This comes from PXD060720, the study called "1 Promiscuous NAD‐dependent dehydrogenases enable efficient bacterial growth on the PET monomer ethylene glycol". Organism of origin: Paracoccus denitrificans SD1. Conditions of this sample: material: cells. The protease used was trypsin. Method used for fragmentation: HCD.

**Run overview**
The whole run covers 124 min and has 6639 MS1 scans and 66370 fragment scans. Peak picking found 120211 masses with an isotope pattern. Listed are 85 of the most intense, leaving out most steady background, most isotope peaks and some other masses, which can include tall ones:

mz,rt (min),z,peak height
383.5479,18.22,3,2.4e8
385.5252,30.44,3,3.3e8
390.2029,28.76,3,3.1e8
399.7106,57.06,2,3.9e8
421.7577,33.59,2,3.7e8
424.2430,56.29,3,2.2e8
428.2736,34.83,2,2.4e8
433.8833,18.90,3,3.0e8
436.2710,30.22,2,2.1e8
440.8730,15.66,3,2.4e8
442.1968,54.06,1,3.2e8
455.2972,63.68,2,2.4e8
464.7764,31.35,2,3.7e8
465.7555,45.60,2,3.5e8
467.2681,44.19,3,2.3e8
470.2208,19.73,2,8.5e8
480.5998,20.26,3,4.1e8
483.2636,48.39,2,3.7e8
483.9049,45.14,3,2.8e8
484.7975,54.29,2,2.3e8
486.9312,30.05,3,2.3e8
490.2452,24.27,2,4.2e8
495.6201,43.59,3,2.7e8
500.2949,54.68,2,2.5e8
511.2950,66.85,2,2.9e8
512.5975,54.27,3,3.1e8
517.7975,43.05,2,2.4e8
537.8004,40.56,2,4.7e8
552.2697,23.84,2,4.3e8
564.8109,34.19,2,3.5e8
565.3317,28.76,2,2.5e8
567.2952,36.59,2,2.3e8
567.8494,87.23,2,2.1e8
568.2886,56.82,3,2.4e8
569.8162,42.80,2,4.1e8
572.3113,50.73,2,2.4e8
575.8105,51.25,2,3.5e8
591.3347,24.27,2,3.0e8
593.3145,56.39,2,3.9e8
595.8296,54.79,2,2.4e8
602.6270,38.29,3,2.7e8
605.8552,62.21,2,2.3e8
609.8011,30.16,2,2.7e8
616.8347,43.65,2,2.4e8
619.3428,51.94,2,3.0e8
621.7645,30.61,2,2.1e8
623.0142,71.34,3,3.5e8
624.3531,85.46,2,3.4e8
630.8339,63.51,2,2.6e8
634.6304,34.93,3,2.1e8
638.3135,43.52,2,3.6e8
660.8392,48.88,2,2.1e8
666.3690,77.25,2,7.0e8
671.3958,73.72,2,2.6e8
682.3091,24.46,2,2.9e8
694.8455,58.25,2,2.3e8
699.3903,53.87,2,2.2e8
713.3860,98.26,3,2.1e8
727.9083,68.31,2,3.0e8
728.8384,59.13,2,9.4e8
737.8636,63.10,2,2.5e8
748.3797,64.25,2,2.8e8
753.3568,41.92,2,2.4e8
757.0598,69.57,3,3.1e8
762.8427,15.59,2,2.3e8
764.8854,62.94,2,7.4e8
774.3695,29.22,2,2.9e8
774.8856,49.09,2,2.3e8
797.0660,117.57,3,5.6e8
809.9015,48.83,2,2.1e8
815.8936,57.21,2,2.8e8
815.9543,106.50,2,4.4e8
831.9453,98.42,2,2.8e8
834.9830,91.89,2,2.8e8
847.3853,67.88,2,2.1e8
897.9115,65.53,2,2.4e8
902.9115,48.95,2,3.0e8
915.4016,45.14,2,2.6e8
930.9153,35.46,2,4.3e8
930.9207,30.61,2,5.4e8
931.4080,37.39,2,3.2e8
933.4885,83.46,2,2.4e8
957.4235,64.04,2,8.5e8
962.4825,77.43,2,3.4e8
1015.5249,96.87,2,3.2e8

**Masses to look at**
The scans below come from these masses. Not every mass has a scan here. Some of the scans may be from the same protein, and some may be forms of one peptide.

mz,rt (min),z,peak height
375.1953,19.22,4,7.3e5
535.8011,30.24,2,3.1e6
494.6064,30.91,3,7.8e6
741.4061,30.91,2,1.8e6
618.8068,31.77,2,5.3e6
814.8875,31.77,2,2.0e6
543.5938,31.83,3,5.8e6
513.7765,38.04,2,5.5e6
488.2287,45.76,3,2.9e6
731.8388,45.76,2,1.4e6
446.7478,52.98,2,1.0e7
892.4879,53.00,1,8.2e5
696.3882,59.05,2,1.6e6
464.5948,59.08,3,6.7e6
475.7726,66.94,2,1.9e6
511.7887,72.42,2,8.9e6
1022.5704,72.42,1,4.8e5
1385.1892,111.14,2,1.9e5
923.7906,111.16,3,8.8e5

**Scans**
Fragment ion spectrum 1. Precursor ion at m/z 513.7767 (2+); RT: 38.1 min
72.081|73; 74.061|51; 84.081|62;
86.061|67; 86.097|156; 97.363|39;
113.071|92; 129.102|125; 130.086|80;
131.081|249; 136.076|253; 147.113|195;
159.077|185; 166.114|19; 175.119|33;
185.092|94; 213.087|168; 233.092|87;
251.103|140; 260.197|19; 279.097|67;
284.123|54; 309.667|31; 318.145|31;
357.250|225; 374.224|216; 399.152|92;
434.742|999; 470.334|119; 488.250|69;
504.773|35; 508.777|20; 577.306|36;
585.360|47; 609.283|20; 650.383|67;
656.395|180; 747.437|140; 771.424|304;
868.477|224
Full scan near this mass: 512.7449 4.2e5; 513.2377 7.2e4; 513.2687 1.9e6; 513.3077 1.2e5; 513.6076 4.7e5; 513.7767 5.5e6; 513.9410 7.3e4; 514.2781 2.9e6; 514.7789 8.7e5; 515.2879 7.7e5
Peaks accounted for: 434.742 (y8(2+)), 771.424 (y7), 131.081 (a2), 357.250 (y3), 868.477 (y8), 147.113 (y1), 159.077 (b2), 656.395 (y6), 213.087 (int PD), 86.097 (immonium L/I), 129.102 (y1-H2O), 470.334 (y4), 185.092 (int PD-CO), 399.152 (int PDAD), 130.086 (y1-NH3), 84.081 (immonium K-NH3), 284.123 (int PDA), 74.061 (immonium T), 585.360 (y5), 504.773 (precursor-H2O(2+)), 609.283 (int PDADLP), 260.197 (y2)
Peptide candidates:
  GTPDADLPLK [99%]

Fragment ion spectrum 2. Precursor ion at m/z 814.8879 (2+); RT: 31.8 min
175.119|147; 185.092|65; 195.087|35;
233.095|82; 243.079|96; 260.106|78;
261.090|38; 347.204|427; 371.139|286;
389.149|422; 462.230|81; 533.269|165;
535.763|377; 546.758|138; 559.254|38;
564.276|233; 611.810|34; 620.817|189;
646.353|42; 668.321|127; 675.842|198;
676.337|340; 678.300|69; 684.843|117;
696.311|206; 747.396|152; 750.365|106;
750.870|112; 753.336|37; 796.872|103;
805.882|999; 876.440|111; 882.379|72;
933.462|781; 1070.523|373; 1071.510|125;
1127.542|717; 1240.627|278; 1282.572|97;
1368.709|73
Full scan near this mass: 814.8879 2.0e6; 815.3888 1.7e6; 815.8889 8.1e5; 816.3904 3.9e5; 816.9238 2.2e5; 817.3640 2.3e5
Peaks accounted for: 805.882 (precursor-H2O(2+)), 933.462 (y9), 1127.542 (y11), 347.204 (y3), 389.149 (b3), 535.763 (y10(2+)), 1070.523 (y10), 676.337 (y13-NH3(2+)), 371.139 (b3-H2O), 1240.627 (y12), 564.276 (y11(2+)), 696.311 (b6), 675.842 (y13-H2O(2+)), 620.817 (y12(2+)), 533.269 (y5), 747.396 (y7), 175.119 (y1), 668.321 (a6), 684.843 (y13(2+)), 750.870 (y14(2+) 13C), 876.440 (y8), 750.365 (y14(2+)), 1282.572 (b12), 243.079 (b2-H2O), 233.095 (a2), 462.230 (y4), 260.106 (int MQ), 882.379 (b8), 678.300 (b6-H2O), 646.353 (y6), 261.090 (b2), 559.254 (b5), 753.336 (b7), 195.087 (int GH), 611.810 (y12-H2O(2+))
Peptide candidates:
  EMQLGHGETIADTAR [99%]

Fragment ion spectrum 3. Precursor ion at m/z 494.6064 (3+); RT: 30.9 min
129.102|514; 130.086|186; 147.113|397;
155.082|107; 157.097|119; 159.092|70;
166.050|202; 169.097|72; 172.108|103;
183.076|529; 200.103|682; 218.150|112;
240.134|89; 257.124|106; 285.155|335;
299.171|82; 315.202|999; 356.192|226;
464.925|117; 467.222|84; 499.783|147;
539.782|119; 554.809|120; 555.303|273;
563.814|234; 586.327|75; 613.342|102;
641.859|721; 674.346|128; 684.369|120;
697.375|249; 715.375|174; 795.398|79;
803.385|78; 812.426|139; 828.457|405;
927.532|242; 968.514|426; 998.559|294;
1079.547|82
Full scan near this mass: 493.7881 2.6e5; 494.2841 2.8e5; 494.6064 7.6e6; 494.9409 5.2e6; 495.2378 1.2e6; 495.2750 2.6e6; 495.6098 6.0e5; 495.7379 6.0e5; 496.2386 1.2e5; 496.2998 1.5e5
Peaks accounted for: 315.202 (y3), 641.859 (y12(2+)), 200.103 (b2), 183.076 (b2-NH3), 129.102 (y1-H2O), 828.457 (y7), 147.113 (y1), 285.155 (y5-NH3(2+)), 998.559 (y9), 555.303 (y10-NH3(2+)), 927.532 (y8), 563.814 (y10(2+)), 356.192 (b4), 130.086 (y1-NH3), 715.375 (y6), 499.783 (y9(2+)), 554.809 (y10-H2O(2+)), 157.097 (int GV), 218.150 (y2), 257.124 (b3), 172.108 (a2), 613.342 (y11(2+)), 467.222 (b5-NH3), 299.171 (int VQA), 586.327 (y5), 169.097 (int PA)
Peptide candidates:
  AQGVQAVIERDPAK [99%]

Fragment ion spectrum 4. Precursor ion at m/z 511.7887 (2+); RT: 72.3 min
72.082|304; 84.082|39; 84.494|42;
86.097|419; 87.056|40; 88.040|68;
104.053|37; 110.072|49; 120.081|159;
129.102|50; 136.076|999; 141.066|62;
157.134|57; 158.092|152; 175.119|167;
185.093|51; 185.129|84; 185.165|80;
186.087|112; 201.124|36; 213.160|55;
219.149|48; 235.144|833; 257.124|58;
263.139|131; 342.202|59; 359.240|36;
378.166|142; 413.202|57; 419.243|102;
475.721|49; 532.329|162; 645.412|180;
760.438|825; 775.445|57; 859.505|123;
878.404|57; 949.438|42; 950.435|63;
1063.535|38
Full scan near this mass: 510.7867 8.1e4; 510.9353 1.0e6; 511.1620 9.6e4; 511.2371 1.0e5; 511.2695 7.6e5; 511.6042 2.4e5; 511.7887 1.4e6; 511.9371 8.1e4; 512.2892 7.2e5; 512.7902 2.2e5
Peaks accounted for: 136.076 (immonium Y), 235.144 (a2), 760.438 (y6), 86.097 (immonium L/I), 72.082 (immonium V), 645.412 (y5), 175.119 (y1), 532.329 (y4), 158.092 (y1-NH3), 378.166 (b3), 263.139 (b2), 859.505 (y7), 419.243 (y3), 88.040 (immonium D), 342.202 (int DLI), 104.053 (immonium M)
Peptide candidates:
  YVDLIMIR [99%]

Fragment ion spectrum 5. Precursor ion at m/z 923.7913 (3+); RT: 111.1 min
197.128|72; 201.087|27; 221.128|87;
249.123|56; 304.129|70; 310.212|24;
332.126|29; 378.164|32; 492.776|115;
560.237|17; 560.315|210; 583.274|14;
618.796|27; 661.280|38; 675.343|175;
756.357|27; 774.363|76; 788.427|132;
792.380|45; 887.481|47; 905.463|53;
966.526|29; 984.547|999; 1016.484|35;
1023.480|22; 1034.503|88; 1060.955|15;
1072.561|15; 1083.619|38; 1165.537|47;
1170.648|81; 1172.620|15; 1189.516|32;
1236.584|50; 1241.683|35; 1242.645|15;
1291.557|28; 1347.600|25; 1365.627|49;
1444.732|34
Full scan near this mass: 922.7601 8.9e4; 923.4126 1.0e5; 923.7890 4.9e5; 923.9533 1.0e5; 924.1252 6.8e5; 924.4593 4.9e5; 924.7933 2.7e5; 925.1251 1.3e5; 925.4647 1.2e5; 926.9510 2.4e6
Peaks accounted for: 984.547 (y9), 560.315 (y5), 675.343 (y6), 788.427 (y7), 492.776 (y9(2+)), 1034.503 (b9), 221.128 (a2), 1170.648 (y11), 774.363 (b7-H2O), 197.128 (int VP), 249.123 (b2), 905.463 (b8), 1236.584 (b11), 1365.627 (b12), 1165.537 (b10), 887.481 (y8), 792.380 (b7), 1083.619 (y10), 661.280 (b6-H2O), 1016.484 (b9-H2O), 1241.683 (y12), 378.164 (b3), 332.126 (int EMA), 966.526 (y9-H2O), 201.087 (int EA), 1347.600 (b12-H2O), 310.212 (int PVI), 560.237 (b5-H2O)
Peptide candidates:
  TFEEATLLEMAEYASVPVIN(+0.98)GLTNR [99%]

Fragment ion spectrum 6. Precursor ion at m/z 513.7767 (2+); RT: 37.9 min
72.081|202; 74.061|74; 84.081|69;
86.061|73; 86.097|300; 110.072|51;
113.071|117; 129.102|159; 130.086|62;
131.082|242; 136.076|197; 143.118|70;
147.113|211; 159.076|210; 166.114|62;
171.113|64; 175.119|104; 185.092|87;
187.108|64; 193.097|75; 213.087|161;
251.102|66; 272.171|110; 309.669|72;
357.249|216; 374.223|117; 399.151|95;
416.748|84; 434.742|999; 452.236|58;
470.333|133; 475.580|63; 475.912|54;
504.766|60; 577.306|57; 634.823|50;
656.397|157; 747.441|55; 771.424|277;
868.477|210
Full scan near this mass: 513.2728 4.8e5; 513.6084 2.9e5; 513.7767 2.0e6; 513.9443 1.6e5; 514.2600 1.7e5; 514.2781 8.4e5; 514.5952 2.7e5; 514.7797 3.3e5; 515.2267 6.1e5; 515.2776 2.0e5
The same precursor as scan 1 and at about the same time. Shared peaks include scan 1's b2, y1, y3, y4, y6, y7, y8 and y8(2+).
Peaks accounted for: 434.742 (y8(2+)), 86.097 (immonium L/I), 771.424 (y7), 131.082 (a2), 357.249 (y3), 147.113 (y1), 159.076 (b2), 868.477 (y8), 213.087 (int PD), 129.102 (y1-H2O), 656.397 (y6), 470.333 (y4), 399.151 (int PDAD), 185.092 (int PD-CO), 74.061 (immonium T), 84.081 (immonium K-NH3), 130.086 (y1-NH3), 504.766 (precursor-H2O(2+))
Peptide candidates:
  GTPDADLPLK [99%]

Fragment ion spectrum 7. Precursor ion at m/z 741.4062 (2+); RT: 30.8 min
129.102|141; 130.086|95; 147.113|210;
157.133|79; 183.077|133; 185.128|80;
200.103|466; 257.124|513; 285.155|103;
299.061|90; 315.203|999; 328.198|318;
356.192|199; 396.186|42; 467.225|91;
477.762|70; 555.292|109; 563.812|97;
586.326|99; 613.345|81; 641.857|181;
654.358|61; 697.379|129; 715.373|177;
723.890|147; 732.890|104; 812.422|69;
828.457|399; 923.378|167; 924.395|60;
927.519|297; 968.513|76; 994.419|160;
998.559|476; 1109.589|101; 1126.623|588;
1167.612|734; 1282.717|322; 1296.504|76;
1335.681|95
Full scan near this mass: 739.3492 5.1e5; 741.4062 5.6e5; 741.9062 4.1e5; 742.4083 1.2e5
The same neutral mass as scan 3, at another charge and at about the same time. The peaks in common include that scan's y5, y6, y7, y8, y9, y10(2+), y11(2+) and y12(2+).
Peaks accounted for: 315.203 (y3), 1167.612 (b11), 1126.623 (y10), 257.124 (b3), 998.559 (y9), 200.103 (b2), 828.457 (y7), 1282.717 (y12), 328.198 (a4), 927.519 (y8), 147.113 (y1), 356.192 (b4), 641.857 (y12(2+)), 715.373 (y6), 129.102 (y1-H2O), 183.077 (b2-NH3), 697.379 (y13-NH3(2+)), 555.292 (b6), 732.890 (precursor-NH3(2+)), 285.155 (int QGV), 1109.589 (y10-NH3), 586.326 (y5), 563.812 (y10(2+)), 1335.681 (b13), 130.086 (y1-NH3), 467.225 (b5-NH3), 613.345 (y11(2+)), 654.358 (b7)
Peptide candidates:
  AQGVQAVIERDPAK [99%]

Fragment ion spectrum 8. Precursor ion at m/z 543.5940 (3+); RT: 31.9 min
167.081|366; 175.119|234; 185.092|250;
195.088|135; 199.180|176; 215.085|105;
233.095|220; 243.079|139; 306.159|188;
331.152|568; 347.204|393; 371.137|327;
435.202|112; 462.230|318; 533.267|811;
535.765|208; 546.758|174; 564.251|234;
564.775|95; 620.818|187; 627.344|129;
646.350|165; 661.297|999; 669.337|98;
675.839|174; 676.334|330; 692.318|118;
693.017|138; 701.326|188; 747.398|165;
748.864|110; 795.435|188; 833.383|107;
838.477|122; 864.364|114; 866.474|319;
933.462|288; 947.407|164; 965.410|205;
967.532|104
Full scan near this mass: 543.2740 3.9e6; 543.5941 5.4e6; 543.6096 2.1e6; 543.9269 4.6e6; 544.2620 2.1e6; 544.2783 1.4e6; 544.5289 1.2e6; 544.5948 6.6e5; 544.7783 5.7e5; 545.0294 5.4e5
The same neutral mass as scan 2, at another charge and at about the same time. Shared peaks include scan 2's y3, y4, y5, y6, y7, y9, y10(2+) and y12(2+).
Peaks accounted for: 533.267 (y5), 347.204 (y3), 676.334 (y13-NH3(2+)), 371.137 (b3-H2O), 462.230 (y4), 933.462 (y9), 175.119 (y1), 233.095 (a2), 535.765 (y10(2+)), 965.410 (b9-H2O), 620.818 (y12(2+)), 675.839 (y13-H2O(2+)), 747.398 (y7), 646.350 (y6), 243.079 (b2-H2O), 195.088 (int GH), 692.318 (b13(2+)), 864.364 (b8-H2O)
Peptide candidates:
  EMQLGHGETIADTAR [99%]
Probably mixed in: LLDREPAATPEEMR (3+, m/z 543.27): 306.159 (y2), 435.202 (y3), 627.344 (b5), 661.297 (y5), 795.435 (b7), 833.383 (y7), 866.474 (b8)

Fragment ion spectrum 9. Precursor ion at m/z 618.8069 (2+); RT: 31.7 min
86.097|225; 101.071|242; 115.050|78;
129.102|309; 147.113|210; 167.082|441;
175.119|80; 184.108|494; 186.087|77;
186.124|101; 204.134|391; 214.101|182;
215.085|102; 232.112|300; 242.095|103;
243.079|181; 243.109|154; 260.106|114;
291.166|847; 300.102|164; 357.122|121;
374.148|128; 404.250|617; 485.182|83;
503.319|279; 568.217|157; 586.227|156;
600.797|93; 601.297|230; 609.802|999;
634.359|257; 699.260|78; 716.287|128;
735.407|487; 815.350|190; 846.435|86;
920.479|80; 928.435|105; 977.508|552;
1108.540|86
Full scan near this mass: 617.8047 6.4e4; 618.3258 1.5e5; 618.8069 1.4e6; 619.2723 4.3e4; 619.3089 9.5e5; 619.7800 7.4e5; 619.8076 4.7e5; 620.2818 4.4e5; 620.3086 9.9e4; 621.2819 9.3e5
Peaks accounted for: 609.802 (precursor-H2O(2+)), 291.166 (y3), 404.250 (y4), 977.508 (y10), 735.407 (y7), 204.134 (y2), 129.102 (y1-H2O), 232.112 (a2), 503.319 (y5), 634.359 (y6), 101.071 (a1), 86.097 (immonium L/I), 147.113 (y1), 815.350 (b8-H2O), 243.079 (b2-NH3), 300.102 (b3-NH3), 586.227 (b6-NH3), 243.109 (int GGQ), 716.287 (b7-H2O), 374.148 (b4), 357.122 (b4-NH3), 260.106 (b2), 928.435 (b9-H2O), 242.095 (b2-H2O), 186.124 (y2-H2O), 1108.540 (y11), 846.435 (y8-NH3), 485.182 (b5-NH3), 920.479 (y9), 115.050 (int GG), 186.087 (int GQ)
Peptide candidates:
  QMGGQTMVLSGK [99%]

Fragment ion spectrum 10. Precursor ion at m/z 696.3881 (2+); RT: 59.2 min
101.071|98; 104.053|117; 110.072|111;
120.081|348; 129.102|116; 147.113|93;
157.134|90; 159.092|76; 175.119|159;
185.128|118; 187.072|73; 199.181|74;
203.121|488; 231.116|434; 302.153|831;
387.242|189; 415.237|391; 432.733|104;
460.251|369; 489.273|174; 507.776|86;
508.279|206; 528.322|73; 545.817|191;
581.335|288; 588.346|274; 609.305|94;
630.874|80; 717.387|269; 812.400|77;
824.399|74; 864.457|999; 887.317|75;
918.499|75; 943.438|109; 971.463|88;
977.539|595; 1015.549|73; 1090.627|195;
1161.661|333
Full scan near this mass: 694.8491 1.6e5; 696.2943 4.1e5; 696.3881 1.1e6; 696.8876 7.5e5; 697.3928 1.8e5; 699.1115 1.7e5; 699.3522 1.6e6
Peaks accounted for: 864.457 (y7), 302.153 (b3), 977.539 (y8), 203.121 (a2), 231.116 (b2), 415.237 (b4), 460.251 (y4), 120.081 (immonium F), 1161.661 (y10), 581.335 (y10(2+)), 588.346 (y5), 717.387 (y6), 1090.627 (y9), 545.817 (y9(2+)), 387.242 (a4), 489.273 (y8(2+)), 175.119 (y1), 185.128 (int AL), 104.053 (immonium M), 432.733 (y7(2+)), 157.134 (int AL-CO), 630.874 (y11(2+)), 528.322 (b5)
Peptide candidates:
  MVALIFEKPSTR [99%]

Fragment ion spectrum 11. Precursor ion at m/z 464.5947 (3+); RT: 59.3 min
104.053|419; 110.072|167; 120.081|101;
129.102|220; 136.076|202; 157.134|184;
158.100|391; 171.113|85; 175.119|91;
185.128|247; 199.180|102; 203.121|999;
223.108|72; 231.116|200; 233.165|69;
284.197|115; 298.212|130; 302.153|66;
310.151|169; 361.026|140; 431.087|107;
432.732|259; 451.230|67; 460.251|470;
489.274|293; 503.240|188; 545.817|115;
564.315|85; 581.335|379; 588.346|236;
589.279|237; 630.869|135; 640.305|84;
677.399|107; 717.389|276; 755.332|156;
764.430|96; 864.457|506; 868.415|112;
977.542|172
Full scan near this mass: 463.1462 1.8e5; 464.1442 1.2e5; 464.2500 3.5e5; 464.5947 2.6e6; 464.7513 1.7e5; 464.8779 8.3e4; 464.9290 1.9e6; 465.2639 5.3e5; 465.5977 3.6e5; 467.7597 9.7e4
Same neutral mass as scan 10, in a different charge state and at about the same time. Recurring here: that scan's y6, y7, y7(2+), y8, y8(2+), y9(2+), y10(2+) and y11(2+).
Peaks accounted for: 203.121 (a2), 864.457 (y7), 460.251 (y4), 104.053 (immonium M), 581.335 (y10(2+)), 489.274 (y8(2+)), 717.389 (y6), 432.732 (y7(2+)), 185.128 (int AL), 588.346 (y5), 231.116 (b2), 157.134 (int AL-CO), 977.542 (y8), 630.869 (y11(2+)), 298.212 (int ALI), 545.817 (y9(2+)), 284.197 (int VAL), 120.081 (immonium F), 175.119 (y1), 171.113 (int VA), 302.153 (b3)
Peptide candidates:
  MVALIFEKPSTR [99%]

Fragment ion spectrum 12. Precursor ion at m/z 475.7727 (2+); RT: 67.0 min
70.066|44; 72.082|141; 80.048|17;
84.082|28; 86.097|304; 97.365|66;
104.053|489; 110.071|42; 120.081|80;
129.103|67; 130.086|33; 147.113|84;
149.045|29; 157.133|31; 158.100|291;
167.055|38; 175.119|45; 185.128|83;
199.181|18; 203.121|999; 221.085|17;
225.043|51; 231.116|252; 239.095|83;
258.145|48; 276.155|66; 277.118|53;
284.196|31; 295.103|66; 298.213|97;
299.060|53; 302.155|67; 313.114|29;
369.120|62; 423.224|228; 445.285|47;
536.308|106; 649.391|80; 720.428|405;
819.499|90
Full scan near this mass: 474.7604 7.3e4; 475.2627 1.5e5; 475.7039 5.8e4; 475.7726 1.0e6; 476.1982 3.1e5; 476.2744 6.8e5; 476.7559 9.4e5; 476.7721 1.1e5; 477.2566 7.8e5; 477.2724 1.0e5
Compared with scan 10, the neutral mass is about 441.23 Da lighter. The peaks in common include scan 10's b2 and b3. Shifted by that mass: scan 10's y5 to 147.113 (y1 here), y6 to 276.155 (y2 here), y7 to 423.224 (y3 here), y8 to 536.308 (y4 here), y9 to 649.391 (y5 here).
Peaks accounted for: 203.121 (a2), 104.053 (immonium M), 720.428 (y6), 86.097 (immonium L/I), 231.116 (b2), 423.224 (y3), 72.082 (immonium V), 536.308 (y4), 298.213 (int ALI), 819.499 (y7), 147.113 (y1), 185.128 (int AL), 120.081 (immonium F), 649.391 (y5), 302.155 (b3), 129.103 (y1-H2O), 276.155 (y2), 277.118 (int FE), 258.145 (y2-H2O), 130.086 (y1-NH3), 284.196 (int VAL), 157.133 (int AL-CO), 84.082 (immonium K-NH3)
Peptide candidates:
  MVALIFEK [99%]

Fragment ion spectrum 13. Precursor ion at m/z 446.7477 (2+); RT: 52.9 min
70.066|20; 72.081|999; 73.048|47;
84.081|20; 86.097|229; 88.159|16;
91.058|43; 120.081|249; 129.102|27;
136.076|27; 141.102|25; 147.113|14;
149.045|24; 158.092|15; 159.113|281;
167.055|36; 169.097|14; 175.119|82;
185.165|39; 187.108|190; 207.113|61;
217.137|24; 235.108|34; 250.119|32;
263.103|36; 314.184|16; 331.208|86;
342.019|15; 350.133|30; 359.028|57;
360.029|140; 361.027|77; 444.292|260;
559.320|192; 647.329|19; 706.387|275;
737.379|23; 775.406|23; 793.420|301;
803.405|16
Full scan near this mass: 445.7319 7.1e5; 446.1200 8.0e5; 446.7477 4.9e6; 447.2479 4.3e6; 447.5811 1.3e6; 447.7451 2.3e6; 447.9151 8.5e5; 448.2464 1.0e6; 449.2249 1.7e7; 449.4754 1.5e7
Peaks accounted for: 72.081 (immonium V), 793.420 (y7), 159.113 (a2), 706.387 (y6), 444.292 (y4), 120.081 (immonium F), 86.097 (immonium L/I), 559.320 (y5), 187.108 (b2), 331.208 (y3), 175.119 (y1), 207.113 (int SF-CO), 263.103 (int FD), 235.108 (int SF), 350.133 (int SFD), 775.406 (y7-H2O), 314.184 (y3-NH3), 158.092 (y1-NH3), 169.097 (b2-H2O)
Peptide candidates:
  VSFDLGVR [99%]

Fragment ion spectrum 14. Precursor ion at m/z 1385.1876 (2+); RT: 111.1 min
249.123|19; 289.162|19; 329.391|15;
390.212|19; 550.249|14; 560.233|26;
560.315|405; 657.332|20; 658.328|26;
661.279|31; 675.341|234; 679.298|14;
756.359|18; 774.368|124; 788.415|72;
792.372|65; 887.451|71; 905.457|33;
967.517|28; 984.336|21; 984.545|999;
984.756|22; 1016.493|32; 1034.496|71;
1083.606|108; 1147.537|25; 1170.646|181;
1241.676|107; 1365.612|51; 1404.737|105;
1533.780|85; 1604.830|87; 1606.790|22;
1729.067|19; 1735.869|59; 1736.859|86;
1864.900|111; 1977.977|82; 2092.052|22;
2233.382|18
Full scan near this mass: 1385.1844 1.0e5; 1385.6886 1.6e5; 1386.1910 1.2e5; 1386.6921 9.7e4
The same neutral mass as scan 5, in a different charge state and at about the same time. The peaks in common include that scan's b12, y5, y6, y7, y9, y10, y11 and y12.
Peaks accounted for: 984.545 (y9), 560.315 (y5), 675.341 (y6), 1170.646 (y11), 774.368 (b7-H2O), 1864.900 (y17), 1083.606 (y10), 1241.676 (y12), 1404.737 (y13), 1604.830 (y15), 1736.859 (y16 13C), 1533.780 (y14), 1977.977 (y18), 788.415 (y7), 1034.496 (b9), 887.451 (b8-H2O), 792.372 (b7), 1735.869 (y16), 1365.612 (b12), 905.457 (b8), 1016.493 (b9-H2O), 661.279 (b6-H2O), 967.517 (y9-NH3), 560.233 (b5-H2O), 658.328 (y6-NH3), 1147.537 (b10-H2O), 657.332 (y6-H2O), 289.162 (y2), 249.123 (b2), 390.212 (y3), 679.298 (b6)
Peptide candidates:
  TFEEATLLEMAEYASVPVIN(+0.98)GLTNR [99%]

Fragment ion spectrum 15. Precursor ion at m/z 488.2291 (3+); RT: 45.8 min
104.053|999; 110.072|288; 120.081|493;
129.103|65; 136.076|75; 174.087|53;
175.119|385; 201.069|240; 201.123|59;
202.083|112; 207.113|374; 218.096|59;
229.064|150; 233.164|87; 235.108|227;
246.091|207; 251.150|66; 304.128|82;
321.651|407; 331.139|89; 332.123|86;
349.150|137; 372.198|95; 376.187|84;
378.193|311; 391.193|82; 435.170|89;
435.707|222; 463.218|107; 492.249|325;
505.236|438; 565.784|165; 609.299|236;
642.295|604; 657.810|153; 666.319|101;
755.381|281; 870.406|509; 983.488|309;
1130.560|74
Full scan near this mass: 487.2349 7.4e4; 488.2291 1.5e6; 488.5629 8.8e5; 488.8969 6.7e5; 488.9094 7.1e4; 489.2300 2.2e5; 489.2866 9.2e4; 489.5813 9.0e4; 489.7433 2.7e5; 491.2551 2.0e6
Peaks accounted for: 104.053 (immonium M), 642.295 (y5), 870.406 (y7), 120.081 (immonium F), 505.236 (y4), 321.651 (y5(2+)), 175.119 (y1), 207.113 (int SF-CO), 492.249 (y8(2+)), 378.193 (y6(2+)), 983.488 (y8), 110.072 (immonium H), 755.381 (y6), 609.299 (y10(2+)), 235.108 (int SF), 435.707 (y7(2+)), 246.091 (b2), 565.784 (y9(2+)), 657.810 (y11-NH3(2+)), 229.064 (b2-NH3), 349.150 (int NSF), 202.083 (int NS), 463.218 (int SFLD), 666.319 (y11(2+)), 331.139 (int NSF-H2O), 376.187 (int FLD), 391.193 (y3), 1130.560 (y9), 251.150 (int IH), 218.096 (a2), 174.087 (int NS-CO)
Peptide candidates:
  MNSFLDIHNTDR [99%]

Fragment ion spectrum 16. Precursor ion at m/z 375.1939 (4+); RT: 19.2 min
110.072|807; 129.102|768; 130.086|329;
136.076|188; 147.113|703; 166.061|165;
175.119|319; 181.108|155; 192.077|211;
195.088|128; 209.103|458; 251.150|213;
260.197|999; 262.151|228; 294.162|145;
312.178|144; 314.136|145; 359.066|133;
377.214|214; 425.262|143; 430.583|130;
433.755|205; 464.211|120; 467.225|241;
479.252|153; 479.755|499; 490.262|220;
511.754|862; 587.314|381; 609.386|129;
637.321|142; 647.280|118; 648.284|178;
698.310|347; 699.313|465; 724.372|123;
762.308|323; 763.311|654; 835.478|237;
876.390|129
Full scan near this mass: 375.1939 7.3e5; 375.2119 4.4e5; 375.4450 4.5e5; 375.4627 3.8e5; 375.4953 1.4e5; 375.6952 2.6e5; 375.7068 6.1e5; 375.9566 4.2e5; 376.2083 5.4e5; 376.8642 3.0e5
Peaks accounted for: 110.072 (immonium H), 587.314 (y5), 175.119 (y1), 467.225 (b4), 490.262 (y4), 251.150 (b2), 294.162 (y5(2+)), 724.372 (y6)
Peptide candidates:
  HLSELGHHPSVER [99%]

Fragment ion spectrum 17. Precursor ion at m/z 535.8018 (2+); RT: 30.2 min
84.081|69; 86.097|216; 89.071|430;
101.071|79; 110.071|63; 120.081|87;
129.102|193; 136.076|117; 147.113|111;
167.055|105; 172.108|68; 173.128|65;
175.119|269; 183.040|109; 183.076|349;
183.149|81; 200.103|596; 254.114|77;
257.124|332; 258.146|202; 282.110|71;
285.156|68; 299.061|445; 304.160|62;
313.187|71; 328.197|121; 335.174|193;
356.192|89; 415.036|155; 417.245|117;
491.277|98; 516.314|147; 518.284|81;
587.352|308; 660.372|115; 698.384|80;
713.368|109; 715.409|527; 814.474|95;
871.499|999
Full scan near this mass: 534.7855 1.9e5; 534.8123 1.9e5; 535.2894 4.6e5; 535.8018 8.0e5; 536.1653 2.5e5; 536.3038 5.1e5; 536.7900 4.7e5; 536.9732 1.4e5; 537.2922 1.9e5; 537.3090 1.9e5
Compared with scan 3, this peptide measures about 411.21 Da lighter. The peaks in common include scan 3's b2, b3 and b4. Shifted by that mass: that scan's y5 to 175.119 (y1 here), y6 to 304.160 (y2 here), y7 to 417.245 (y3 here), y8 to 516.314 (y4 here), y9 to 587.352 (y5 here).
Peaks accounted for: 871.499 (y8), 200.103 (b2), 715.409 (y6), 183.076 (b2-NH3), 257.124 (b3), 587.352 (y5), 175.119 (y1), 86.097 (immonium L/I), 516.314 (y4), 328.197 (a4), 417.245 (y3), 491.277 (y9-H2O(2+)), 814.474 (y7), 356.192 (b4), 698.384 (y6-NH3), 101.071 (immonium Q), 172.108 (a2), 285.156 (int QGV), 304.160 (y2)
Peptide candidates:
  AQGVQAVIER [99%]

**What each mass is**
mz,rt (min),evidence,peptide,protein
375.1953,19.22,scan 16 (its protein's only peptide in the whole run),HLSELGHHPSVER,"Transcriptional regulator, LysR family (A1B6Z2) (rests on one peptide)"
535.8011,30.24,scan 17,AQGVQAVIER,argF
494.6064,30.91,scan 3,AQGVQAVIERDPAK,argF
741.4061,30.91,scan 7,AQGVQAVIERDPAK,argF
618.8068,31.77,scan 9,QMGGQTMVLSGK,argF
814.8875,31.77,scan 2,EMQLGHGETIADTAR,argF
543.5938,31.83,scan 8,EMQLGHGETIADTAR,argF
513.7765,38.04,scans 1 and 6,GTPDADLPLK,argF
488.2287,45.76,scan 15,MNSFLDIHNTDR,argF
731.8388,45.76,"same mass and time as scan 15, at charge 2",MNSFLDIHNTDR,argF
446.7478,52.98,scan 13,VSFDLGVR,argF
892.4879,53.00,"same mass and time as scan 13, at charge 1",VSFDLGVR,argF
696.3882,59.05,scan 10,MVALIFEKPSTR,argF
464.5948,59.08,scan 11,MVALIFEKPSTR,argF
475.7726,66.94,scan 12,MVALIFEK,argF
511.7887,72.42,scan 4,YVDLIMIR,argF
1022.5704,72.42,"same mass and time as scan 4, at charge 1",YVDLIMIR,argF
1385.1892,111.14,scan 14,TFEEATLLEMAEYASVPVIN(+0.98)GLTNR,argF
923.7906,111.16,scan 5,TFEEATLLEMAEYASVPVIN(+0.98)GLTNR,argF

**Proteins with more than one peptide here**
- Scans 1, 2, 3, 4, 5, 6, 7, 8, 9, 10, 11, 12, 13, 14, 15 and 17: 11 peptides of Ornithine carbamoyltransferase (argF, A1B3N7). These scans cover residues 1-12, 35-44, 47-58, 61-95, 100-132 and 201-214 of its 308 residues.